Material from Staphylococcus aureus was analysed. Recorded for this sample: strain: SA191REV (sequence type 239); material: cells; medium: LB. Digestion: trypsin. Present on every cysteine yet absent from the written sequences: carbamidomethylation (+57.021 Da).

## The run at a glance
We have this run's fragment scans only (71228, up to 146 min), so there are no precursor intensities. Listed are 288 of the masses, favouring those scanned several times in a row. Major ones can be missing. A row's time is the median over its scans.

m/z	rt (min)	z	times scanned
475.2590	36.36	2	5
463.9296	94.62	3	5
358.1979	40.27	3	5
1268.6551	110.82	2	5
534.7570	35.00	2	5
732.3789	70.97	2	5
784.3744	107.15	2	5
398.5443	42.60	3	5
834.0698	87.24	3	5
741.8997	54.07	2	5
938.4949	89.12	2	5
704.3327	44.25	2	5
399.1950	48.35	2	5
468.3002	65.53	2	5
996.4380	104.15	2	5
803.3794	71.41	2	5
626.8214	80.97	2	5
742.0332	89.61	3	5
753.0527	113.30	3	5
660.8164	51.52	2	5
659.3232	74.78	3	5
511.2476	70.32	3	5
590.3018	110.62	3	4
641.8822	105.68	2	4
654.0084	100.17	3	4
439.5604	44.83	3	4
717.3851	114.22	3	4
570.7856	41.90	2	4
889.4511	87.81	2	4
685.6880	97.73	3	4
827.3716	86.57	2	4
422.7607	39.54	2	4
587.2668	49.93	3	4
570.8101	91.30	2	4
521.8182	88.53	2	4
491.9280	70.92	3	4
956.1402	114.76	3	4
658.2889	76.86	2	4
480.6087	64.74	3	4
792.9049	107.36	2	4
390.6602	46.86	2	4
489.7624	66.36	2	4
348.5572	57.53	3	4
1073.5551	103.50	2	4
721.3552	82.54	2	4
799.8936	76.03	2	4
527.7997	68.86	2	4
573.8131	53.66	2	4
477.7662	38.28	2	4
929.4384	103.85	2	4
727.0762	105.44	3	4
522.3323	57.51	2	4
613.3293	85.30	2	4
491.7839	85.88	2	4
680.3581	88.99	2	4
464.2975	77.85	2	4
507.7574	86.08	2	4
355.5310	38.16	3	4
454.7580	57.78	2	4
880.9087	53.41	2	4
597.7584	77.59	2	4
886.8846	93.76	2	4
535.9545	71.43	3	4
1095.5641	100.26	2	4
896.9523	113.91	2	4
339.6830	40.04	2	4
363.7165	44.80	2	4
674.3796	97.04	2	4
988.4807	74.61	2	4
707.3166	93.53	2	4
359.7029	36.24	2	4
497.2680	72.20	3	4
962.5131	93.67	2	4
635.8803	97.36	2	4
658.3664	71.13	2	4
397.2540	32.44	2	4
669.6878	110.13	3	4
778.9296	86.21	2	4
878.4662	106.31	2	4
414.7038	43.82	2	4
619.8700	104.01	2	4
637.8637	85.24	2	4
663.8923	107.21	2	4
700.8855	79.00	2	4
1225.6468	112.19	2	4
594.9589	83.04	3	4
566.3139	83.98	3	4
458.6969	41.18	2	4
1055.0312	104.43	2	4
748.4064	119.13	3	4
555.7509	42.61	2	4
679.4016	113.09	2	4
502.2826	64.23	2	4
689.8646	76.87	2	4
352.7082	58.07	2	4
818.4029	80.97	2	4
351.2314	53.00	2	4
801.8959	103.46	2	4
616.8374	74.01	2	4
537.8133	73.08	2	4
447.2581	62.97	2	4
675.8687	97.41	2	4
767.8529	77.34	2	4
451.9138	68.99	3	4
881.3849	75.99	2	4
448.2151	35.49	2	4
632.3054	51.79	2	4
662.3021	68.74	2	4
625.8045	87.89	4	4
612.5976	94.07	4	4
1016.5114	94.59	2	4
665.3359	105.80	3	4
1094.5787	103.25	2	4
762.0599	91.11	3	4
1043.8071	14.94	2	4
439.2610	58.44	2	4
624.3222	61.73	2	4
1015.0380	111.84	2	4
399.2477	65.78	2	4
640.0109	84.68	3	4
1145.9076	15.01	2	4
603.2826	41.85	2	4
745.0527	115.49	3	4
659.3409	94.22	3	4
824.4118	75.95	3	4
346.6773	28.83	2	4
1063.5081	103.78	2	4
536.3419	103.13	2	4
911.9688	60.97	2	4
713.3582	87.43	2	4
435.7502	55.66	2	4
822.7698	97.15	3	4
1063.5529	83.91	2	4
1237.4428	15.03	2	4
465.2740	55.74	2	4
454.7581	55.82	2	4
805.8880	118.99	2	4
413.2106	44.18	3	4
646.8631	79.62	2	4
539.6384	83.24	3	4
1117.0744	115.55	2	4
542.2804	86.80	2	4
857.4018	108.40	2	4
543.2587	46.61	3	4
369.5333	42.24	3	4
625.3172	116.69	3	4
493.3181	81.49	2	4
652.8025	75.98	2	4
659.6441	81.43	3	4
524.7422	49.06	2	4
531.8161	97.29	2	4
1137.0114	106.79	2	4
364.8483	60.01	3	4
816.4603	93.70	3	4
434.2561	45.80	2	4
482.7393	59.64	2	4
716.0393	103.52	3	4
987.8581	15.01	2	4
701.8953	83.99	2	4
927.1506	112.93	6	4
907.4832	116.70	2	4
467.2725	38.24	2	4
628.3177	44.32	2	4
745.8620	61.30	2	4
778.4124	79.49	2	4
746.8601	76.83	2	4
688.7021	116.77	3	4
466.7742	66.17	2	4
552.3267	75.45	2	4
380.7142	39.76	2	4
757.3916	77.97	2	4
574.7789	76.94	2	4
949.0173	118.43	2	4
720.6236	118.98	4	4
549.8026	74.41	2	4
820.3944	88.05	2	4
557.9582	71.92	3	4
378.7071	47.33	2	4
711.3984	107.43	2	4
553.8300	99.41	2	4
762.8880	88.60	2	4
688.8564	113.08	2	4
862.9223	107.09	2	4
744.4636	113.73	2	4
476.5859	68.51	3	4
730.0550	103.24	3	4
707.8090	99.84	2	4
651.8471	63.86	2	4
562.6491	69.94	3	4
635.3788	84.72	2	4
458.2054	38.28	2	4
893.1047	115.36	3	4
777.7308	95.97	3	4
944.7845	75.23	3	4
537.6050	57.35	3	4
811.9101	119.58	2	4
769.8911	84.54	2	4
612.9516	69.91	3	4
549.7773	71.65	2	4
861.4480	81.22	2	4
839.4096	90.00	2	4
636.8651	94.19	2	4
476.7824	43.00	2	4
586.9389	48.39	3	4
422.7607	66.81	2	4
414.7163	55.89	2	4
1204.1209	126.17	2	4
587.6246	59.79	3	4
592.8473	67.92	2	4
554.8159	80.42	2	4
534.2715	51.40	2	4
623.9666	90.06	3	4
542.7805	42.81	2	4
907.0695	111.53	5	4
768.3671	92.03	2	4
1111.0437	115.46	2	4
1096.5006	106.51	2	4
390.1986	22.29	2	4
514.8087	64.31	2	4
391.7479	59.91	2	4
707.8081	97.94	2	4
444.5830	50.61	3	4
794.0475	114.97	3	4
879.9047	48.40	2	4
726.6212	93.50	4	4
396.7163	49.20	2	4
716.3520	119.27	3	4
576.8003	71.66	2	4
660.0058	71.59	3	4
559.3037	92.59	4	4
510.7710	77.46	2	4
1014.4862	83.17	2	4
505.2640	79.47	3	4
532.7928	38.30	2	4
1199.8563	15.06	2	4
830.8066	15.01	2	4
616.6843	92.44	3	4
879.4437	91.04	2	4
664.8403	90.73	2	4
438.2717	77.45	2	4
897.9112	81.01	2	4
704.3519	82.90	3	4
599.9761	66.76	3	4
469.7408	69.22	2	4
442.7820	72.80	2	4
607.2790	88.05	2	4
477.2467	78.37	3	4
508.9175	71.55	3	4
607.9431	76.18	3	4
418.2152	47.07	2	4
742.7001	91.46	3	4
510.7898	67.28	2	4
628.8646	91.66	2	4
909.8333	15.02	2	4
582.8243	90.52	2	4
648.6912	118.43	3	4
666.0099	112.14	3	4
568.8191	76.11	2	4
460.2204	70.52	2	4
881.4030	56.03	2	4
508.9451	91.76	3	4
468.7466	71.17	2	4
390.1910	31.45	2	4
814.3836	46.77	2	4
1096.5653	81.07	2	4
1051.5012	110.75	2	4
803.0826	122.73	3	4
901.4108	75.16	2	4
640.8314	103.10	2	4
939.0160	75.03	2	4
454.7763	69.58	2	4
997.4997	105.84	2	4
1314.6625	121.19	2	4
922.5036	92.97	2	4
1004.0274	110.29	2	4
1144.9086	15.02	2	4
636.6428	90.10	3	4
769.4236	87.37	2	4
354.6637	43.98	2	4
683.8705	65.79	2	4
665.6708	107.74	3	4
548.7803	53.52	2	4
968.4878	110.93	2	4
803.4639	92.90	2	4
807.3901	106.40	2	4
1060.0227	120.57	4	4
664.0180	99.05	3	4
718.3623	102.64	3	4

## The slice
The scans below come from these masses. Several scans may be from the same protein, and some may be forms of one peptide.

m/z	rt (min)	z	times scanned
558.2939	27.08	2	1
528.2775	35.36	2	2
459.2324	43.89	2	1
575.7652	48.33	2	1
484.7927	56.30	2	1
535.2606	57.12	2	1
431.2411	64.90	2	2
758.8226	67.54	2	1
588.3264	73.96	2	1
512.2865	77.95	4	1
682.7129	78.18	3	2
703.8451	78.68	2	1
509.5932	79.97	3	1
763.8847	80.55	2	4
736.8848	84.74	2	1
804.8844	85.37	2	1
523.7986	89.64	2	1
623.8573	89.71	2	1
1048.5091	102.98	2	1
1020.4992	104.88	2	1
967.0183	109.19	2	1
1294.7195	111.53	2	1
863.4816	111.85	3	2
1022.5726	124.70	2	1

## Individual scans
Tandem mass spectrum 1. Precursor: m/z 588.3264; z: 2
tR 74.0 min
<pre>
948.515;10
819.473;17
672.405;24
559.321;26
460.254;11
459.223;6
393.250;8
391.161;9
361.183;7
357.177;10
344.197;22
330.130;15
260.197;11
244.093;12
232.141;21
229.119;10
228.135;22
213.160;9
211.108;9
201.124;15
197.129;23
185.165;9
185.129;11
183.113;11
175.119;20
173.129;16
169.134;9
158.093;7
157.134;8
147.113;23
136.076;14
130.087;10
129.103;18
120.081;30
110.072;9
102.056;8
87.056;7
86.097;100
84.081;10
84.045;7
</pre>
Best hit: INEFIVVEGR (99%)
Protein: Ribonuclease M5 (rnmV, A0A6A8FGU2)
Peak identities:
<pre>
948.515;10 y8+
819.473;17 y7+
672.405;24 y6+
559.321;26 y5+
460.254;11 y4+
459.223;6 unassigned
393.250;8 unassigned
391.161;9 internal NEF
361.183;7 y3+
357.177;10 b3+
344.197;22 unassigned
330.130;15 unassigned
260.197;11 unassigned
244.093;12 internal NE
232.141;21 y2+
229.119;10 internal VE
228.135;22 b2+
213.160;9 internal IV
211.108;9 b2-NH3+
201.124;15 internal VE-CO
197.129;23 unassigned
185.165;9 internal IV-CO
185.129;11 unassigned
183.113;11 unassigned
175.119;20 y1+
173.129;16 unassigned
169.134;9 unassigned
158.093;7 y1-NH3+
157.134;8 unassigned
147.113;23 unassigned
136.076;14 unassigned
130.087;10 unassigned
129.103;18 unassigned
120.081;30 immonium F
110.072;9 unassigned
102.056;8 immonium E
87.056;7 immonium N
86.097;100 immonium L/I
84.081;10 unassigned
84.045;7 immonium E-H2O
</pre>

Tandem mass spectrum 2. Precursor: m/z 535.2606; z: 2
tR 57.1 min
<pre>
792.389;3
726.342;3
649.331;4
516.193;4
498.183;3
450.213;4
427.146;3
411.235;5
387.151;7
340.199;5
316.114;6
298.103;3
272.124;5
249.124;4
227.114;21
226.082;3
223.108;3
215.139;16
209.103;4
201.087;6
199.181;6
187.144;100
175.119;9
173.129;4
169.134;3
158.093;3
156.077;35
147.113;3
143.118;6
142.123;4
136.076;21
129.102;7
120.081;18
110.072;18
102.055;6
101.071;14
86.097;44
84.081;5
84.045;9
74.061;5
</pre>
Best hit: TLEDAEALAH (99%)
Protein: Pyrimidine-nucleoside phosphorylase (pdp, Q99SC3)
Peak identities:
<pre>
792.389;3 unassigned
726.342;3 y7+
649.331;4 unassigned
516.193;4 unassigned
498.183;3 unassigned
450.213;4 unassigned
427.146;3 unassigned
411.235;5 y4+
387.151;7 internal DAEA
340.199;5 y3+
316.114;6 internal EDA
298.103;3 internal EDA-H2O
272.124;5 internal AEA
249.124;4 unassigned
227.114;21 y2+
226.082;3 unassigned
223.108;3 unassigned
215.139;16 b2+
209.103;4 y2-H2O+
201.087;6 internal AE
199.181;6 unassigned
187.144;100 a2+
175.119;9 unassigned
173.129;4 unassigned
169.134;3 unassigned
158.093;3 unassigned
156.077;35 y1+
147.113;3 unassigned
143.118;6 unassigned
142.123;4 unassigned
136.076;21 unassigned
129.102;7 unassigned
120.081;18 unassigned
110.072;18 immonium H
102.055;6 immonium E
101.071;14 unassigned
86.097;44 immonium L/I
84.081;5 unassigned
84.045;9 immonium E-H2O
74.061;5 a1+
</pre>

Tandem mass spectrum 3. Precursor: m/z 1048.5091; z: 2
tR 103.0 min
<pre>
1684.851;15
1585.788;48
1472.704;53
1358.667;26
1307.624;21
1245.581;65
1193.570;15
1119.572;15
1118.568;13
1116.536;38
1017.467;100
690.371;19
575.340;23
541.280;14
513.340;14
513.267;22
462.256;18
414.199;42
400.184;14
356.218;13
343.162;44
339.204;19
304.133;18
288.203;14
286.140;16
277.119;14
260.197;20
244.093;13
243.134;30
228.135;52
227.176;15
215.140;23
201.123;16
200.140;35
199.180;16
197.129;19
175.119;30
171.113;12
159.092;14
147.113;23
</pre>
Best hit: AALTMAMVNSGDMIDLSDIK (90%)
Protein: Pyrimidine-nucleoside phosphorylase (pdp, Q99SC3)
Peak identities:
<pre>
1684.851;15 unassigned
1585.788;48 unassigned
1472.704;53 unassigned
1358.667;26 unassigned
1307.624;21 y12+
1245.581;65 unassigned
1193.570;15 y11+
1119.572;15 unassigned
1118.568;13 unassigned
1116.536;38 unassigned
1017.467;100 unassigned
690.371;19 y6+
575.340;23 y5+
541.280;14 b6-H2O+
513.340;14 unassigned
513.267;22 unassigned
462.256;18 y4+
414.199;42 unassigned
400.184;14 unassigned
356.218;13 unassigned
343.162;44 unassigned
339.204;19 b4-H2O+
304.133;18 unassigned
288.203;14 unassigned
286.140;16 unassigned
277.119;14 unassigned
260.197;20 y2+
244.093;13 unassigned
243.134;30 unassigned
228.135;52 unassigned
227.176;15 unassigned
215.140;23 unassigned
201.123;16 unassigned
200.140;35 unassigned
199.180;16 unassigned
197.129;19 unassigned
175.119;30 unassigned
171.113;12 unassigned
159.092;14 unassigned
147.113;23 y1+
</pre>

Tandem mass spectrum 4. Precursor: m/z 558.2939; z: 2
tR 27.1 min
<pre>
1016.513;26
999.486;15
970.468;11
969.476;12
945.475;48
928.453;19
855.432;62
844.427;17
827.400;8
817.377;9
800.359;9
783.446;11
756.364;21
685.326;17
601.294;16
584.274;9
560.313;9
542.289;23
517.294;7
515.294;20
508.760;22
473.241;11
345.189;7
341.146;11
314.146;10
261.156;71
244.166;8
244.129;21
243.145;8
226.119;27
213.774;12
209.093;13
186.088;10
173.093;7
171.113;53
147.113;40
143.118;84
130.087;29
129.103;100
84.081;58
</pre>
Best hit: VATSRPQDNK (99%)
Protein: Cell cycle protein GpsB (gpsB, Q99U42)
Peak identities:
<pre>
1016.513;26 y9+
999.486;15 y9-NH3+
970.468;11 unassigned
969.476;12 b9+
945.475;48 y8+
928.453;19 y8-NH3+
855.432;62 b8+
844.427;17 y7+
827.400;8 y7-NH3+
817.377;9 unassigned
800.359;9 unassigned
783.446;11 unassigned
756.364;21 unassigned
685.326;17 unassigned
601.294;16 y5+
584.274;9 y5-NH3+
560.313;9 unassigned
542.289;23 unassigned
517.294;7 unassigned
515.294;20 b5+
508.760;22 y9++
473.241;11 y8++
345.189;7 internal TSR
341.146;11 internal PQD
314.146;10 unassigned
261.156;71 y2+
244.166;8 a3+
244.129;21 y2-NH3+
243.145;8 y2-H2O+
226.119;27 internal PQ
213.774;12 unassigned
209.093;13 unassigned
186.088;10 unassigned
173.093;7 internal AT
171.113;53 b2+
147.113;40 y1+
143.118;84 a2+
130.087;29 y1-NH3+
129.103;100 y1-H2O+
84.081;58 immonium K-NH3
</pre>

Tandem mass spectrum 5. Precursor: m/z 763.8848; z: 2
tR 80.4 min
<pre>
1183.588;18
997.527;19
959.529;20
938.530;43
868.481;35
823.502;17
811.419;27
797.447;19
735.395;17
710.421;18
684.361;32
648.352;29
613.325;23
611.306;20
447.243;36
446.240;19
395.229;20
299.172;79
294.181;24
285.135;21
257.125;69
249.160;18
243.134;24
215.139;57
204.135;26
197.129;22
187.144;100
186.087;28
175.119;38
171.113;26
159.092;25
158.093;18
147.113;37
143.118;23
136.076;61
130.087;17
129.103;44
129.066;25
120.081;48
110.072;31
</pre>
Compared with scan 2, the neutral mass is about 457.25 Da heavier. Shared peaks include that scan's b2+. Shifted by that mass: scan 2's y1+ to 613.325 (y5+ here), y2+ to 684.361 (y6+ here), y3+ to 797.447 (y7+ here), y4+ to 868.481 (y8+ here), y7+ to 1183.588 (y11+ here).
Best hit: TLEDAEALAHAMVR (99%)
Protein: Pyrimidine-nucleoside phosphorylase (pdp, Q99SC3)
Peak identities:
<pre>
1183.588;18 y11+
997.527;19 y9+
959.529;20 unassigned
938.530;43 unassigned
868.481;35 y8+
823.502;17 unassigned
811.419;27 unassigned
797.447;19 y7+
735.395;17 unassigned
710.421;18 unassigned
684.361;32 y6+
648.352;29 unassigned
613.325;23 y5+
611.306;20 unassigned
447.243;36 unassigned
446.240;19 unassigned
395.229;20 unassigned
299.172;79 unassigned
294.181;24 unassigned
285.135;21 unassigned
257.125;69 unassigned
249.160;18 unassigned
243.134;24 unassigned
215.139;57 b2+
204.135;26 unassigned
197.129;22 b2-H2O+
187.144;100 a2+
186.087;28 unassigned
175.119;38 y1+
171.113;26 unassigned
159.092;25 unassigned
158.093;18 y1-NH3+
147.113;37 unassigned
143.118;23 unassigned
136.076;61 unassigned
130.087;17 unassigned
129.103;44 unassigned
129.066;25 unassigned
120.081;48 unassigned
110.072;31 immonium H
</pre>

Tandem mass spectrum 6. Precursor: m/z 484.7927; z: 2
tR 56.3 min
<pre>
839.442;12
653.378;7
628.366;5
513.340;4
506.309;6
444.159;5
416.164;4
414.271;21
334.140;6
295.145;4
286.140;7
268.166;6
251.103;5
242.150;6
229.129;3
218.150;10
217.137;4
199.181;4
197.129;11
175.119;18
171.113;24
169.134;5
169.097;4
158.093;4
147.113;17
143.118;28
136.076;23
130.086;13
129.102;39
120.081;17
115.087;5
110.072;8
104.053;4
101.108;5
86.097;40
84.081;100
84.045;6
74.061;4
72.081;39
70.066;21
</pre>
Best hit: VAAVDVPVAK (99%)
Protein: Pyrimidine-nucleoside phosphorylase (pdp, Q99SC3)
Peak identities:
<pre>
839.442;12 unassigned
653.378;7 unassigned
628.366;5 y6+
513.340;4 y5+
506.309;6 unassigned
444.159;5 unassigned
416.164;4 unassigned
414.271;21 y4+
334.140;6 unassigned
295.145;4 unassigned
286.140;7 internal AVD
268.166;6 internal PVA
251.103;5 unassigned
242.150;6 b3+
229.129;3 unassigned
218.150;10 y2+
217.137;4 unassigned
199.181;4 unassigned
197.129;11 unassigned
175.119;18 unassigned
171.113;24 b2+
169.134;5 unassigned
169.097;4 unassigned
158.093;4 unassigned
147.113;17 y1+
143.118;28 a2+
136.076;23 unassigned
130.086;13 y1-NH3+
129.102;39 y1-H2O+
120.081;17 unassigned
115.087;5 unassigned
110.072;8 unassigned
104.053;4 unassigned
101.108;5 immonium K
86.097;40 unassigned
84.081;100 immonium K-NH3
84.045;6 unassigned
74.061;4 unassigned
72.081;39 immonium V
70.066;21 immonium P
</pre>

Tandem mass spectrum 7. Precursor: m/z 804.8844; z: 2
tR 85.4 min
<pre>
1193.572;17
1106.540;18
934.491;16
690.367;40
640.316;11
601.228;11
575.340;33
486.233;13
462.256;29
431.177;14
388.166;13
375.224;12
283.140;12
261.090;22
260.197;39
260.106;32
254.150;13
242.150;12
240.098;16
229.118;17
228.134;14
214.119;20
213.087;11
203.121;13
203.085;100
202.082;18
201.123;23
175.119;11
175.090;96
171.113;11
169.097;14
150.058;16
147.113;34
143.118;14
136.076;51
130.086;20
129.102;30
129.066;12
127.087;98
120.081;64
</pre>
Relative to scan 3, the neutral mass is about 487.25 Da lighter. Recurring here: that scan's y1+, y2+, y4+, y5+, y6+ and y11+.
Best hit: AMVNSGDMIDLSDIK (99%)
Protein: Pyrimidine-nucleoside phosphorylase (pdp, Q99SC3)
Peak identities:
<pre>
1193.572;17 y11+
1106.540;18 y10+
934.491;16 y8+
690.367;40 y6+
640.316;11 unassigned
601.228;11 unassigned
575.340;33 y5+
486.233;13 unassigned
462.256;29 y4+
431.177;14 internal DLSD
388.166;13 unassigned
375.224;12 y3+
283.140;12 unassigned
261.090;22 unassigned
260.197;39 y2+
260.106;32 unassigned
254.150;13 unassigned
242.150;12 unassigned
240.098;16 unassigned
229.118;17 internal ID
228.134;14 unassigned
214.119;20 internal VN
213.087;11 unassigned
203.121;13 unassigned
203.085;100 b2+
202.082;18 internal NS
201.123;23 internal LS
175.119;11 unassigned
175.090;96 a2+
171.113;11 unassigned
169.097;14 unassigned
150.058;16 unassigned
147.113;34 y1+
143.118;14 unassigned
136.076;51 unassigned
130.086;20 y1-NH3+
129.102;30 y1-H2O+
129.066;12 unassigned
127.087;98 unassigned
120.081;64 unassigned
</pre>

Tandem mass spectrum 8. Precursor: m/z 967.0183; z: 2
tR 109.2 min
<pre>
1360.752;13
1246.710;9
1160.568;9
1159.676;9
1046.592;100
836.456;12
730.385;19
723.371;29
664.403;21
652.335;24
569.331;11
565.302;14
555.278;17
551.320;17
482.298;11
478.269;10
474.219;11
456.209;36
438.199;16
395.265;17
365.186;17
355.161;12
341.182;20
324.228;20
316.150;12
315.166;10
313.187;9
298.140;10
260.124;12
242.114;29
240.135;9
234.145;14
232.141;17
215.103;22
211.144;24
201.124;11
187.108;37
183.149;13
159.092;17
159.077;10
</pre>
Best hit: DVTGTVNSIPLIASSIMSK (99%)
Protein: Pyrimidine-nucleoside phosphorylase (pdp, Q99SC3)
Peak identities:
<pre>
1360.752;13 y13+
1246.710;9 y12+
1160.568;9 unassigned
1159.676;9 y11+
1046.592;100 y10+
836.456;12 y8+
730.385;19 unassigned
723.371;29 y7+
664.403;21 unassigned
652.335;24 y6+
569.331;11 internal PLIASS
565.302;14 y5+
555.278;17 b6-H2O+
551.320;17 unassigned
482.298;11 internal PLIAS
478.269;10 y4+
474.219;11 b5+
456.209;36 b5-H2O+
438.199;16 unassigned
395.265;17 internal PLIA
365.186;17 y3+
355.161;12 b4-H2O+
341.182;20 unassigned
324.228;20 internal IPL
316.150;12 b3+
315.166;10 internal TVN
313.187;9 unassigned
298.140;10 b3-H2O+
260.124;12 internal TGT
242.114;29 internal TGT-H2O
240.135;9 unassigned
234.145;14 y2+
232.141;17 unassigned
215.103;22 b2+
211.144;24 internal IP
201.124;11 internal VT
187.108;37 a2+
183.149;13 internal IP-CO
159.092;17 unassigned
159.077;10 internal TG
</pre>

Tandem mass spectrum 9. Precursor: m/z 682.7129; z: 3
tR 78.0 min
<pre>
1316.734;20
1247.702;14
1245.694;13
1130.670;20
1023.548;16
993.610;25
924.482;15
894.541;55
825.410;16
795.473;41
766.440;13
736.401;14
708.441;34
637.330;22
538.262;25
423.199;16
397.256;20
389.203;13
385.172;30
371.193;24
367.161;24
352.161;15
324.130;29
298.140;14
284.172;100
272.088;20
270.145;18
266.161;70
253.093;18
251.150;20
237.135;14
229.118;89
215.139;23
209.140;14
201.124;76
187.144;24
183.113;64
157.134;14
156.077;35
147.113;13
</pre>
Best hit: LDSSITIADHVVSPTLIHK (99%)
Protein: Pyrimidine-nucleoside phosphorylase (pdp, Q99SC3)
Peak identities:
<pre>
1316.734;20 y12+
1247.702;14 unassigned
1245.694;13 y11+
1130.670;20 y10+
1023.548;16 unassigned
993.610;25 y9+
924.482;15 unassigned
894.541;55 y8+
825.410;16 unassigned
795.473;41 y7+
766.440;13 unassigned
736.401;14 unassigned
708.441;34 y6+
637.330;22 unassigned
538.262;25 unassigned
423.199;16 internal ADHV
397.256;20 y3+
389.203;13 internal SSIT
385.172;30 b4-H2O+
371.193;24 unassigned
367.161;24 unassigned
352.161;15 internal DHV
324.130;29 internal ADH
298.140;14 b3-H2O+
284.172;100 y2+
272.088;20 unassigned
270.145;18 unassigned
266.161;70 y2-H2O+
253.093;18 internal DH
251.150;20 internal IH
237.135;14 internal HV
229.118;89 b2+
215.139;23 internal IT
209.140;14 internal HV-CO
201.124;76 a2+
187.144;24 internal IT-CO
183.113;64 unassigned
157.134;14 unassigned
156.077;35 unassigned
147.113;13 y1+
</pre>

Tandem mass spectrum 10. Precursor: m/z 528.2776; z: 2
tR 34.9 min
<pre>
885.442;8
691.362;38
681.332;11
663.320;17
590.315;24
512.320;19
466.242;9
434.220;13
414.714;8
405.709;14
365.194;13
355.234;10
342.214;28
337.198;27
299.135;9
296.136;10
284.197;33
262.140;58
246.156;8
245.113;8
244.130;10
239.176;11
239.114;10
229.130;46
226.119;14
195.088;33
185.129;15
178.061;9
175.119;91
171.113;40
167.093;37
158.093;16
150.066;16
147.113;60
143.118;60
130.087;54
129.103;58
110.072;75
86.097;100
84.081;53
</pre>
Best hit: GLGHTGGTIDK (99%)
Protein: Pyrimidine-nucleoside phosphorylase (pdp, Q99SC3)
Peak identities:
<pre>
885.442;8 y9+
691.362;38 y7+
681.332;11 b8+
663.320;17 b8-H2O+
590.315;24 y6+
512.320;19 unassigned
466.242;9 b5+
434.220;13 y9-H2O++
414.714;8 y8++
405.709;14 y8-H2O++
365.194;13 b4+
355.234;10 unassigned
342.214;28 unassigned
337.198;27 a4+
299.135;9 unassigned
296.136;10 internal GHT
284.197;33 unassigned
262.140;58 y2+
246.156;8 unassigned
245.113;8 y2-NH3+
244.130;10 y2-H2O+
239.176;11 unassigned
239.114;10 internal HT
229.130;46 unassigned
226.119;14 unassigned
195.088;33 internal GH
185.129;15 unassigned
178.061;9 unassigned
175.119;91 unassigned
171.113;40 b2+
167.093;37 internal GH-CO
158.093;16 unassigned
150.066;16 unassigned
147.113;60 y1+
143.118;60 a2+
130.087;54 y1-NH3+
129.103;58 y1-H2O+
110.072;75 immonium H
86.097;100 immonium L/I
84.081;53 immonium K-NH3
</pre>

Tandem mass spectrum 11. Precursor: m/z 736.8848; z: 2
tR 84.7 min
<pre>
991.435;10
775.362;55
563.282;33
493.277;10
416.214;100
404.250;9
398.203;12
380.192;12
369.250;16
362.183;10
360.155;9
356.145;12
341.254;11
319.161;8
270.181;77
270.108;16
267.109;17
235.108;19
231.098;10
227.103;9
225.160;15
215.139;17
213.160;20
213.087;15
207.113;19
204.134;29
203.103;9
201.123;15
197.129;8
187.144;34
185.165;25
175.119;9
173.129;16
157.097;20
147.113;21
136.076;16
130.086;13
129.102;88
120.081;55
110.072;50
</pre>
Best hit: GVIVLTDPDFPGDK (99%)
Protein: Ribonuclease M5 (rnmV, A0A6A8FGU2)
Peak identities:
<pre>
991.435;10 y9+
775.362;55 y7+
563.282;33 y5+
493.277;10 unassigned
416.214;100 y4+
404.250;9 unassigned
398.203;12 y4-H2O+
380.192;12 unassigned
369.250;16 b4+
362.183;10 unassigned
360.155;9 internal PDF
356.145;12 unassigned
341.254;11 a4+
319.161;8 y3+
270.181;77 b3+
270.108;16 internal PGD
267.109;17 unassigned
235.108;19 unassigned
231.098;10 unassigned
227.103;9 unassigned
225.160;15 unassigned
215.139;17 internal LT
213.160;20 internal VI
213.087;15 internal DP
207.113;19 unassigned
204.134;29 unassigned
203.103;9 unassigned
201.123;15 unassigned
197.129;8 internal LT-H2O
187.144;34 internal LT-CO
185.165;25 internal VI-CO
175.119;9 unassigned
173.129;16 unassigned
157.097;20 b2+
147.113;21 y1+
136.076;16 unassigned
130.086;13 y1-NH3+
129.102;88 a2+
120.081;55 immonium F
110.072;50 unassigned
</pre>

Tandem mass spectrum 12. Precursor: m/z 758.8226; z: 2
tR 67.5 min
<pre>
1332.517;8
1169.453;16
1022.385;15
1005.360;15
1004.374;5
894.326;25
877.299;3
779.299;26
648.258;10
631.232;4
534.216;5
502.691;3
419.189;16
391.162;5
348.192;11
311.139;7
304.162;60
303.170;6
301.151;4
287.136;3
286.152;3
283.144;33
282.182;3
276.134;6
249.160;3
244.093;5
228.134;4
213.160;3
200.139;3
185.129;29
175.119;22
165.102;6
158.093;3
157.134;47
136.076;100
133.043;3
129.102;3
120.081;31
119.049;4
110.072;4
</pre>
Best hit: AIYFQDMNDDER (99%)
Protein: Pyrimidine-nucleoside phosphorylase (pdp, Q99SC3)
Peak identities:
<pre>
1332.517;8 y10+
1169.453;16 y9+
1022.385;15 y8+
1005.360;15 y8-NH3+
1004.374;5 y8-H2O+
894.326;25 y7+
877.299;3 y7-NH3+
779.299;26 y6+
648.258;10 y5+
631.232;4 y5-NH3+
534.216;5 y4+
502.691;3 y8-H2O++
419.189;16 y3+
391.162;5 internal FQD
348.192;11 b3+
311.139;7 internal YF
304.162;60 y2+
303.170;6 unassigned
301.151;4 unassigned
287.136;3 y2-NH3+
286.152;3 y2-H2O+
283.144;33 internal YF-CO
282.182;3 unassigned
276.134;6 internal FQ
249.160;3 unassigned
244.093;5 internal QD
228.134;4 unassigned
213.160;3 unassigned
200.139;3 unassigned
185.129;29 b2+
175.119;22 y1+
165.102;6 unassigned
158.093;3 y1-NH3+
157.134;47 a2+
136.076;100 immonium Y
133.043;3 unassigned
129.102;3 unassigned
120.081;31 immonium F
119.049;4 unassigned
110.072;4 unassigned
</pre>

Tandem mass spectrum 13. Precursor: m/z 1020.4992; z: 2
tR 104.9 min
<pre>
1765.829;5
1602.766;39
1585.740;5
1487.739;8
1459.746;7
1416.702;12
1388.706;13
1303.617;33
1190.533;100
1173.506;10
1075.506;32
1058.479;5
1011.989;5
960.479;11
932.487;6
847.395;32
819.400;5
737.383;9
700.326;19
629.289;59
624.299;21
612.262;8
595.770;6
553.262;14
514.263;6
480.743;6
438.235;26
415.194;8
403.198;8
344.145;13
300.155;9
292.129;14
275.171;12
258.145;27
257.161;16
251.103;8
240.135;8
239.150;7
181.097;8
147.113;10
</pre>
Best hit: REEVDAFLDDIIADYQK (99%)
Protein: Cell cycle protein GpsB (gpsB, Q99U42)
Peak identities:
<pre>
1765.829;5 b15+
1602.766;39 b14+
1585.740;5 b14-NH3+
1487.739;8 b13+
1459.746;7 a13+
1416.702;12 b12+
1388.706;13 a12+
1303.617;33 b11+
1190.533;100 b10+
1173.506;10 b10-NH3+
1075.506;32 b9+
1058.479;5 b9-NH3+
1011.989;5 precursor-NH3++
960.479;11 b8+
932.487;6 a8+
847.395;32 b7+
819.400;5 a7+
737.383;9 y6+
700.326;19 b6+
629.289;59 b5+
624.299;21 y5+
612.262;8 b5-NH3+
595.770;6 b10++
553.262;14 y4+
514.263;6 b4+
480.743;6 b8++
438.235;26 y3+
415.194;8 b3+
403.198;8 unassigned
344.145;13 internal EVD
300.155;9 internal IAD
292.129;14 internal YQ
275.171;12 y2+
258.145;27 y2-NH3+
257.161;16 y2-H2O+
251.103;8 unassigned
240.135;8 unassigned
239.150;7 unassigned
181.097;8 unassigned
147.113;10 y1+
</pre>

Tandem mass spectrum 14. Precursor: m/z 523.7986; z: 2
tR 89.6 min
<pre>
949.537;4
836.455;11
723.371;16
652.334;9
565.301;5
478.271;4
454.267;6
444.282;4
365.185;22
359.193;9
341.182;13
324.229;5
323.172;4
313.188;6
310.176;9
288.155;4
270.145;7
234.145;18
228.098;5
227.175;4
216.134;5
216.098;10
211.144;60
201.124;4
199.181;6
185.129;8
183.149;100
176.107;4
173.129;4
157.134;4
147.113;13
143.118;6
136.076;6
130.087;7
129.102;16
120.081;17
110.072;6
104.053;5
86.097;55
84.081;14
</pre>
Against scan 8, this peptide measures about 886.44 Da lighter. Shared peaks include scan 8's y2+, y3+, y4+, y5+, y6+, y7+ and y8+.
Best hit: PLIASSIMSK (99%)
Protein: Pyrimidine-nucleoside phosphorylase (pdp, Q99SC3)
Peak identities:
<pre>
949.537;4 y9+
836.455;11 y8+
723.371;16 y7+
652.334;9 y6+
565.301;5 y5+
478.271;4 y4+
454.267;6 unassigned
444.282;4 unassigned
365.185;22 y3+
359.193;9 internal IASS
341.182;13 unassigned
324.229;5 b3+
323.172;4 unassigned
313.188;6 unassigned
310.176;9 unassigned
288.155;4 internal SSI
270.145;7 internal SSI-H2O
234.145;18 y2+
228.098;5 unassigned
227.175;4 internal LI
216.134;5 y2-H2O+
216.098;10 unassigned
211.144;60 b2+
201.124;4 internal SI
199.181;6 internal LI-CO
185.129;8 internal IA
183.149;100 a2+
176.107;4 unassigned
173.129;4 internal SI-CO
157.134;4 internal IA-CO
147.113;13 y1+
143.118;6 unassigned
136.076;6 unassigned
130.087;7 y1-NH3+
129.102;16 y1-H2O+
120.081;17 unassigned
110.072;6 unassigned
104.053;5 immonium M
86.097;55 immonium L/I
84.081;14 immonium K-NH3
</pre>

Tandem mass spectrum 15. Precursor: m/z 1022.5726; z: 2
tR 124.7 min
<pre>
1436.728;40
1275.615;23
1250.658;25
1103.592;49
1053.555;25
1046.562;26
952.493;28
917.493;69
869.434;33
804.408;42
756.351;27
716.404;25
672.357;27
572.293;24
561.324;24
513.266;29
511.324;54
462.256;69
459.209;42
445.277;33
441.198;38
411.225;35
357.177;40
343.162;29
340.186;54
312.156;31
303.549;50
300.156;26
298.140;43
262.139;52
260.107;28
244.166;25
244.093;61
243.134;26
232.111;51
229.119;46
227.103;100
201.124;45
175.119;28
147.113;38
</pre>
Best hit: DLTELVLTLGSQMVVLANK (90%)
Protein: Pyrimidine-nucleoside phosphorylase (pdp, Q99SC3)
Peak identities:
<pre>
1436.728;40 unassigned
1275.615;23 unassigned
1250.658;25 unassigned
1103.592;49 unassigned
1053.555;25 unassigned
1046.562;26 y10+
952.493;28 unassigned
917.493;69 unassigned
869.434;33 unassigned
804.408;42 unassigned
756.351;27 unassigned
716.404;25 unassigned
672.357;27 unassigned
572.293;24 b5+
561.324;24 unassigned
513.266;29 unassigned
511.324;54 unassigned
462.256;69 unassigned
459.209;42 b4+
445.277;33 y4+
441.198;38 b4-H2O+
411.225;35 unassigned
357.177;40 unassigned
343.162;29 unassigned
340.186;54 unassigned
312.156;31 b3-H2O+
303.549;50 unassigned
300.156;26 unassigned
298.140;43 unassigned
262.139;52 unassigned
260.107;28 unassigned
244.166;25 unassigned
244.093;61 unassigned
243.134;26 unassigned
232.111;51 unassigned
229.119;46 b2+
227.103;100 unassigned
201.124;45 a2+
175.119;28 unassigned
147.113;38 y1+
</pre>

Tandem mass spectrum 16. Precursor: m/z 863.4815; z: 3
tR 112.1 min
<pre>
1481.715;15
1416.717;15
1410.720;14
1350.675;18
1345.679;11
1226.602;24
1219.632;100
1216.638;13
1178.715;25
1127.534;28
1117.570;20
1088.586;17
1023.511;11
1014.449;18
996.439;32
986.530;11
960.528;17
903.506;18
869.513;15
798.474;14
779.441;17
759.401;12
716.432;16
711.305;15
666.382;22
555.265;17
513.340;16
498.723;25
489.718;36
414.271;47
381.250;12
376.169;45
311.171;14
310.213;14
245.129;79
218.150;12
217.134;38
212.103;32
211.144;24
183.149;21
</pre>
Relative to scan 6, this peptide measures about 1619.85 Da heavier. The peaks in common include scan 6's y2+, y4+ and y5+.
Best hit: HSTGGVGDTTTLVLAPLVAAVDVPVAK (90%)
Protein: Pyrimidine-nucleoside phosphorylase (pdp, Q99SC3)
Peak identities:
<pre>
1481.715;15 unassigned
1416.717;15 unassigned
1410.720;14 b15+
1350.675;18 unassigned
1345.679;11 unassigned
1226.602;24 b13+
1219.632;100 unassigned
1216.638;13 unassigned
1178.715;25 y12+
1127.534;28 b12+
1117.570;20 unassigned
1088.586;17 unassigned
1023.511;11 unassigned
1014.449;18 b11+
996.439;32 b11-H2O+
986.530;11 unassigned
960.528;17 unassigned
903.506;18 unassigned
869.513;15 y9+
798.474;14 y8+
779.441;17 unassigned
759.401;12 unassigned
716.432;16 unassigned
711.305;15 b8+
666.382;22 unassigned
555.265;17 b12-H2O++
513.340;16 y5+
498.723;25 b11-H2O++
489.718;36 unassigned
414.271;47 y4+
381.250;12 internal VLAP
376.169;45 unassigned
311.171;14 unassigned
310.213;14 internal PLV
245.129;79 unassigned
218.150;12 y2+
217.134;38 unassigned
212.103;32 unassigned
211.144;24 unassigned
183.149;21 unassigned
</pre>

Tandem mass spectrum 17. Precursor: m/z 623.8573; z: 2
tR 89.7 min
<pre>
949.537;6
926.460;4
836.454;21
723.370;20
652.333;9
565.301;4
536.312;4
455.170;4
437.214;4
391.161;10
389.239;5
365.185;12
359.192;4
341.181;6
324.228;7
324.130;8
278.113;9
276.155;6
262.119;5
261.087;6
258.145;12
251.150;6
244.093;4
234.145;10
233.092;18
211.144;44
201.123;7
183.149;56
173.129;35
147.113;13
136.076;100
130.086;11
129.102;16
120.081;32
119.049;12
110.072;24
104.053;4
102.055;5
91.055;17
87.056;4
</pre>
Relative to scan 14, the neutral mass is about 200.12 Da heavier. The peaks in common include that scan's y1+, y2+, y3+, y5+, y6+, y7+, y8+ and y9+.
Best hit: SIPLIASSIMSK (99%)
Protein: Pyrimidine-nucleoside phosphorylase (pdp, Q99SC3)
Peak identities:
<pre>
949.537;6 y9+
926.460;4 unassigned
836.454;21 y8+
723.370;20 y7+
652.333;9 y6+
565.301;4 y5+
536.312;4 unassigned
455.170;4 unassigned
437.214;4 unassigned
391.161;10 unassigned
389.239;5 unassigned
365.185;12 y3+
359.192;4 internal IASS
341.181;6 unassigned
324.228;7 internal IPL
324.130;8 unassigned
278.113;9 unassigned
276.155;6 unassigned
262.119;5 unassigned
261.087;6 unassigned
258.145;12 unassigned
251.150;6 unassigned
244.093;4 unassigned
234.145;10 y2+
233.092;18 unassigned
211.144;44 unassigned
201.123;7 b2+
183.149;56 unassigned
173.129;35 a2+
147.113;13 y1+
136.076;100 unassigned
130.086;11 y1-NH3+
129.102;16 y1-H2O+
120.081;32 unassigned
119.049;12 unassigned
110.072;24 unassigned
104.053;4 immonium M
102.055;5 unassigned
91.055;17 unassigned
87.056;4 unassigned
</pre>

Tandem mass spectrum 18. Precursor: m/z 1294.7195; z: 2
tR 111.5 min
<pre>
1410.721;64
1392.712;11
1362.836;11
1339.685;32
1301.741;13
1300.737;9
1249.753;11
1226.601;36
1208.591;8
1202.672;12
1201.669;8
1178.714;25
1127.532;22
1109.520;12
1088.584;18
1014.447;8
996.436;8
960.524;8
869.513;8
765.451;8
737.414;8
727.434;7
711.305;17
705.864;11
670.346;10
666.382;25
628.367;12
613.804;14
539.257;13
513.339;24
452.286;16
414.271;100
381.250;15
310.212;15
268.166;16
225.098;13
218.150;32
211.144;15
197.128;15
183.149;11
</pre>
Same neutral mass as scan 16, in a different charge state. The peaks in common include scan 16's b12+, b13+, b15+, y2+, y4+, y5+, y9+ and y12+.
Best hit: HSTGGVGDTTTLVLAPLVAAVDVPVAK (99%)
Protein: Pyrimidine-nucleoside phosphorylase (pdp, Q99SC3)
Peak identities:
<pre>
1410.721;64 b15+
1392.712;11 b15-H2O+
1362.836;11 y14+
1339.685;32 b14+
1301.741;13 unassigned
1300.737;9 unassigned
1249.753;11 y13+
1226.601;36 b13+
1208.591;8 b13-H2O+
1202.672;12 unassigned
1201.669;8 unassigned
1178.714;25 y12+
1127.532;22 b12+
1109.520;12 b12-H2O+
1088.584;18 unassigned
1014.447;8 b11+
996.436;8 b11-H2O+
960.524;8 unassigned
869.513;8 y9+
765.451;8 unassigned
737.414;8 unassigned
727.434;7 y7+
711.305;17 b8+
705.864;11 b15++
670.346;10 b14++
666.382;25 unassigned
628.367;12 y6+
613.804;14 b13++
539.257;13 b6+
513.339;24 y5+
452.286;16 internal PLVAA
414.271;100 y4+
381.250;15 internal VLAP
310.212;15 internal PLV
268.166;16 internal PVA
225.098;13 b2+
218.150;32 y2+
211.144;15 internal PL
197.128;15 internal VP
183.149;11 internal PL-CO
</pre>

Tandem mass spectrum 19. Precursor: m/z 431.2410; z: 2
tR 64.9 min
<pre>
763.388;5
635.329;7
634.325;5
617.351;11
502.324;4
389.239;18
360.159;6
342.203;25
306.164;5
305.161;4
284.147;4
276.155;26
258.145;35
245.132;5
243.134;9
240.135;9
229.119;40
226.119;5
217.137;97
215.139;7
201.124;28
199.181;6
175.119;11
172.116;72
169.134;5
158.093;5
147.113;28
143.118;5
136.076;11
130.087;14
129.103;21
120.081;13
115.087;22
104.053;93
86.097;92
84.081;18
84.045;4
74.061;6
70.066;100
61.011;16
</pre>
Best hit: MIDIIEK (99%)
Protein: Pyrimidine-nucleoside phosphorylase (pdp, Q99SC3)
Peak identities:
<pre>
763.388;5 unassigned
635.329;7 unassigned
634.325;5 unassigned
617.351;11 y5+
502.324;4 y4+
389.239;18 y3+
360.159;6 b3+
342.203;25 internal IDI
306.164;5 unassigned
305.161;4 unassigned
284.147;4 unassigned
276.155;26 y2+
258.145;35 y2-H2O+
245.132;5 b2+
243.134;9 internal IE
240.135;9 unassigned
229.119;40 internal ID
226.119;5 unassigned
217.137;97 a2+
215.139;7 internal IE-CO
201.124;28 internal ID-CO
199.181;6 unassigned
175.119;11 unassigned
172.116;72 unassigned
169.134;5 unassigned
158.093;5 unassigned
147.113;28 y1+
143.118;5 unassigned
136.076;11 unassigned
130.087;14 y1-NH3+
129.103;21 y1-H2O+
120.081;13 unassigned
115.087;22 unassigned
104.053;93 immonium M
86.097;92 immonium L/I
84.081;18 immonium K-NH3
84.045;4 immonium E-H2O
74.061;6 unassigned
70.066;100 unassigned
61.011;16 unassigned
</pre>

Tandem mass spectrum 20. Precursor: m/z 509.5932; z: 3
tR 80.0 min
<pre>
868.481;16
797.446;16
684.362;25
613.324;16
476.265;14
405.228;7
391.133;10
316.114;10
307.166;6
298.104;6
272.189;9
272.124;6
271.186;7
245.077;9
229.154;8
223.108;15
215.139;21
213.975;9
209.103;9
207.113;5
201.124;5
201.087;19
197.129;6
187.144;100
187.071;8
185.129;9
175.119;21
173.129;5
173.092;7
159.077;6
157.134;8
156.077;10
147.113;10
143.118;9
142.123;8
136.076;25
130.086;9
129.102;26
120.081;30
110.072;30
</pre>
The same neutral mass as scan 5, in a different charge state and at about the same time. The peaks in common include scan 5's b2+, y1+, y5+, y6+, y7+ and y8+.
Best hit: TLEDAEALAHAMVR (99%)
Protein: Pyrimidine-nucleoside phosphorylase (pdp, Q99SC3)
Peak identities:
<pre>
868.481;16 y8+
797.446;16 y7+
684.362;25 y6+
613.324;16 y5+
476.265;14 y4+
405.228;7 y3+
391.133;10 unassigned
316.114;10 internal EDA
307.166;6 y5++
298.104;6 internal EDA-H2O
272.189;9 unassigned
272.124;6 internal AEA
271.186;7 unassigned
245.077;9 internal ED
229.154;8 unassigned
223.108;15 unassigned
215.139;21 b2+
213.975;9 unassigned
209.103;9 internal AH
207.113;5 unassigned
201.124;5 unassigned
201.087;19 internal AE
197.129;6 b2-H2O+
187.144;100 a2+
187.071;8 internal DA
185.129;9 internal AL
175.119;21 y1+
173.129;5 unassigned
173.092;7 internal AE-CO
159.077;6 internal DA-CO
157.134;8 internal AL-CO
156.077;10 unassigned
147.113;10 unassigned
143.118;9 unassigned
142.123;8 unassigned
136.076;25 unassigned
130.086;9 unassigned
129.102;26 unassigned
120.081;30 unassigned
110.072;30 immonium H
</pre>

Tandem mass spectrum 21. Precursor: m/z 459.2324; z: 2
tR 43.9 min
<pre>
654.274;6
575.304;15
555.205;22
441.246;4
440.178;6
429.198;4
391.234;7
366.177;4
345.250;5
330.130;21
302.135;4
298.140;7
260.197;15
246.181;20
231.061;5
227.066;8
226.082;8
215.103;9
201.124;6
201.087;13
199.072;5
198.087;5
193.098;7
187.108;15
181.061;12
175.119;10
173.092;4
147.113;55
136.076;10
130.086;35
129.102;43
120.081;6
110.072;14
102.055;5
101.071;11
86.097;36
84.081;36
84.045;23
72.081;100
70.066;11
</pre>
Best hit: QDVDDVVK (99%)
Protein: Pyrimidine-nucleoside phosphorylase (pdp, Q99SC3)
Peak identities:
<pre>
654.274;6 b6-H2O+
575.304;15 y5+
555.205;22 b5-H2O+
441.246;4 unassigned
440.178;6 b4-H2O+
429.198;4 internal VDDV
391.234;7 unassigned
366.177;4 unassigned
345.250;5 y3+
330.130;21 internal DVD
302.135;4 unassigned
298.140;7 unassigned
260.197;15 unassigned
246.181;20 y2+
231.061;5 internal DD
227.066;8 b2-NH3+
226.082;8 b2-H2O+
215.103;9 internal DV
201.124;6 unassigned
201.087;13 unassigned
199.072;5 unassigned
198.087;5 unassigned
193.098;7 unassigned
187.108;15 internal DV-CO
181.061;12 unassigned
175.119;10 unassigned
173.092;4 unassigned
147.113;55 y1+
136.076;10 unassigned
130.086;35 y1-NH3+
129.102;43 y1-H2O+
120.081;6 unassigned
110.072;14 unassigned
102.055;5 unassigned
101.071;11 a1+
86.097;36 unassigned
84.081;36 immonium K-NH3
84.045;23 immonium Q-NH3
72.081;100 immonium V
70.066;11 unassigned
</pre>

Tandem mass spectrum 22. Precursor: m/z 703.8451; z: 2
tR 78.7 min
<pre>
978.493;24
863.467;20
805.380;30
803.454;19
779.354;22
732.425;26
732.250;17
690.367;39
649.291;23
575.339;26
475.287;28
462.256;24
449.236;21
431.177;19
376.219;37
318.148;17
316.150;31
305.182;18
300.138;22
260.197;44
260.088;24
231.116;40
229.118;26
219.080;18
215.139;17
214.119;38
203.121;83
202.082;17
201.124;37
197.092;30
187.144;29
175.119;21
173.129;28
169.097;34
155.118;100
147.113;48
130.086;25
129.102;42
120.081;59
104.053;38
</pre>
Compared with scan 7, the neutral mass is about 202.08 Da lighter. Shared peaks include that scan's y1+, y2+, y4+, y5+ and y6+.
Best hit: VNSGDMIDLSDIK (99%)
Protein: Pyrimidine-nucleoside phosphorylase (pdp, Q99SC3)
Peak identities:
<pre>
978.493;24 unassigned
863.467;20 unassigned
805.380;30 unassigned
803.454;19 y7+
779.354;22 unassigned
732.425;26 unassigned
732.250;17 unassigned
690.367;39 y6+
649.291;23 unassigned
575.339;26 y5+
475.287;28 unassigned
462.256;24 y4+
449.236;21 unassigned
431.177;19 internal DLSD
376.219;37 unassigned
318.148;17 unassigned
316.150;31 internal DLS
305.182;18 unassigned
300.138;22 unassigned
260.197;44 y2+
260.088;24 internal SGD
231.116;40 unassigned
229.118;26 unassigned
219.080;18 unassigned
215.139;17 unassigned
214.119;38 b2+
203.121;83 unassigned
202.082;17 unassigned
201.124;37 unassigned
197.092;30 b2-NH3+
187.144;29 unassigned
175.119;21 unassigned
173.129;28 unassigned
169.097;34 unassigned
155.118;100 unassigned
147.113;48 y1+
130.086;25 y1-NH3+
129.102;42 y1-H2O+
120.081;59 unassigned
104.053;38 immonium M
</pre>

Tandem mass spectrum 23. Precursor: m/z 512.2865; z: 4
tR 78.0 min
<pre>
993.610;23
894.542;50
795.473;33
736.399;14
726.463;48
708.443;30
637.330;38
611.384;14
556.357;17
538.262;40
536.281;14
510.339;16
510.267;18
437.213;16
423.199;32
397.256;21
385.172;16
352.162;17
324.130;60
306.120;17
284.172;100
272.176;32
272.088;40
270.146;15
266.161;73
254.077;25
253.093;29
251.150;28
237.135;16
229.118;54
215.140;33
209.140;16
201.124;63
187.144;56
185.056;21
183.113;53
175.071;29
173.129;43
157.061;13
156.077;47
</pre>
Same neutral mass as scan 9, in a different charge state and at about the same time. Shared peaks include that scan's b2+, y2+, y3+, y6+, y7+, y8+ and y9+.
Best hit: LDSSITIADHVVSPTLIHK (99%)
Protein: Pyrimidine-nucleoside phosphorylase (pdp, Q99SC3)
Peak identities:
<pre>
993.610;23 y9+
894.542;50 y8+
795.473;33 y7+
736.399;14 unassigned
726.463;48 unassigned
708.443;30 y6+
637.330;38 unassigned
611.384;14 y5+
556.357;17 unassigned
538.262;40 unassigned
536.281;14 unassigned
510.339;16 y4+
510.267;18 unassigned
437.213;16 internal IADH
423.199;32 internal ADHV
397.256;21 y3+
385.172;16 b4-H2O+
352.162;17 internal DHV
324.130;60 internal ADH
306.120;17 unassigned
284.172;100 y2+
272.176;32 unassigned
272.088;40 unassigned
270.146;15 unassigned
266.161;73 y2-H2O+
254.077;25 unassigned
253.093;29 unassigned
251.150;28 unassigned
237.135;16 unassigned
229.118;54 b2+
215.140;33 unassigned
209.140;16 unassigned
201.124;63 a2+
187.144;56 unassigned
185.056;21 unassigned
183.113;53 unassigned
175.071;29 unassigned
173.129;43 unassigned
157.061;13 unassigned
156.077;47 unassigned
</pre>

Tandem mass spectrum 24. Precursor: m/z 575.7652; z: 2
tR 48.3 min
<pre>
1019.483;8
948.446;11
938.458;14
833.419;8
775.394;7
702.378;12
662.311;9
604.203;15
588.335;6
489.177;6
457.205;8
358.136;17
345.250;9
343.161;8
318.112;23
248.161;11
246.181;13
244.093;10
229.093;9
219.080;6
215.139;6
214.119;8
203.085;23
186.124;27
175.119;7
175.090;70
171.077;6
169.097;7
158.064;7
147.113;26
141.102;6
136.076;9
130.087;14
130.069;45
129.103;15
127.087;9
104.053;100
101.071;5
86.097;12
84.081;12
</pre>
Best hit: MADMNNEVVK (99%)
Protein: Cell cycle protein GpsB (gpsB, Q99U42)
Peak identities:
<pre>
1019.483;8 y9+
948.446;11 y8+
938.458;14 unassigned
833.419;8 y7+
775.394;7 unassigned
702.378;12 y6+
662.311;9 unassigned
604.203;15 unassigned
588.335;6 y5+
489.177;6 internal MNNE
457.205;8 internal NNEV
358.136;17 internal NNE
345.250;9 y3+
343.161;8 internal NEV
318.112;23 b3+
248.161;11 unassigned
246.181;13 y2+
244.093;10 internal NE
229.093;9 internal NN
219.080;6 unassigned
215.139;6 unassigned
214.119;8 unassigned
203.085;23 b2+
186.124;27 unassigned
175.119;7 unassigned
175.090;70 a2+
171.077;6 unassigned
169.097;7 unassigned
158.064;7 unassigned
147.113;26 y1+
141.102;6 unassigned
136.076;9 unassigned
130.087;14 y1-NH3+
130.069;45 unassigned
129.103;15 y1-H2O+
127.087;9 unassigned
104.053;100 immonium M
101.071;5 unassigned
86.097;12 unassigned
84.081;12 immonium K-NH3
</pre>

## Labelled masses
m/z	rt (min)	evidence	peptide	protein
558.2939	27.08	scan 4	VATSRPQDNK	gpsB
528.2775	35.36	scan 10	GLGHTGGTIDK	pdp
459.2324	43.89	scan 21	QDVDDVVK	pdp
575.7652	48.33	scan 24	MADMNNEVVK	gpsB
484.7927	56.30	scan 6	VAAVDVPVAK	pdp
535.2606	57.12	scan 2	TLEDAEALAH	pdp
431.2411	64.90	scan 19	MIDIIEK	pdp
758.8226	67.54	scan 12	AIYFQDMNDDER	pdp
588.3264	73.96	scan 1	INEFIVVEGR	rnmV
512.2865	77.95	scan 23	LDSSITIADHVVSPTLIHK	pdp
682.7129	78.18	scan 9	LDSSITIADHVVSPTLIHK	pdp
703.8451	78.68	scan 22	VNSGDMIDLSDIK	pdp
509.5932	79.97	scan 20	TLEDAEALAHAMVR	pdp
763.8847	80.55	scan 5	TLEDAEALAHAMVR	pdp
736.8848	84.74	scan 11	GVIVLTDPDFPGDK	rnmV
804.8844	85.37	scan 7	AMVNSGDMIDLSDIK	pdp
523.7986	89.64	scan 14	PLIASSIMSK	pdp
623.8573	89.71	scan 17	SIPLIASSIMSK	pdp
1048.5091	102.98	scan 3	AALTMAMVNSGDMIDLSDIK	pdp
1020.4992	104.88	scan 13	REEVDAFLDDIIADYQK	gpsB
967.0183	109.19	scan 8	DVTGTVNSIPLIASSIMSK	pdp
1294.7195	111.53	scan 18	HSTGGVGDTTTLVLAPLVAAVDVPVAK	pdp
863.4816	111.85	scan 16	HSTGGVGDTTTLVLAPLVAAVDVPVAK	pdp
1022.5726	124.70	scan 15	DLTELVLTLGSQMVVLANK	pdp

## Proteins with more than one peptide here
- Scans 1 and 11: 2 peptides of Ribonuclease M5 (rnmV, A0A6A8FGU2). These scans cover residues 3-12 and 50-63 of its 178 residues.
- Scans 2, 3, 5, 6, 7, 8, 9, 10, 12, 14, 15, 16, 17, 18, 19, 20, 21, 22 and 23: 16 peptides of Pyrimidine-nucleoside phosphorylase (pdp, Q99SC3). These scans cover residues 3-9, 44-75, 82-108, 113-123, 169-187, 210-223, 267-285, 402-409 and 411-429 of its 433 residues.
- Scans 4, 13 and 24: 3 peptides of Cell cycle protein GpsB (gpsB, Q99U42). These scans cover residues 28-54 and 73-82 of its 114 residues.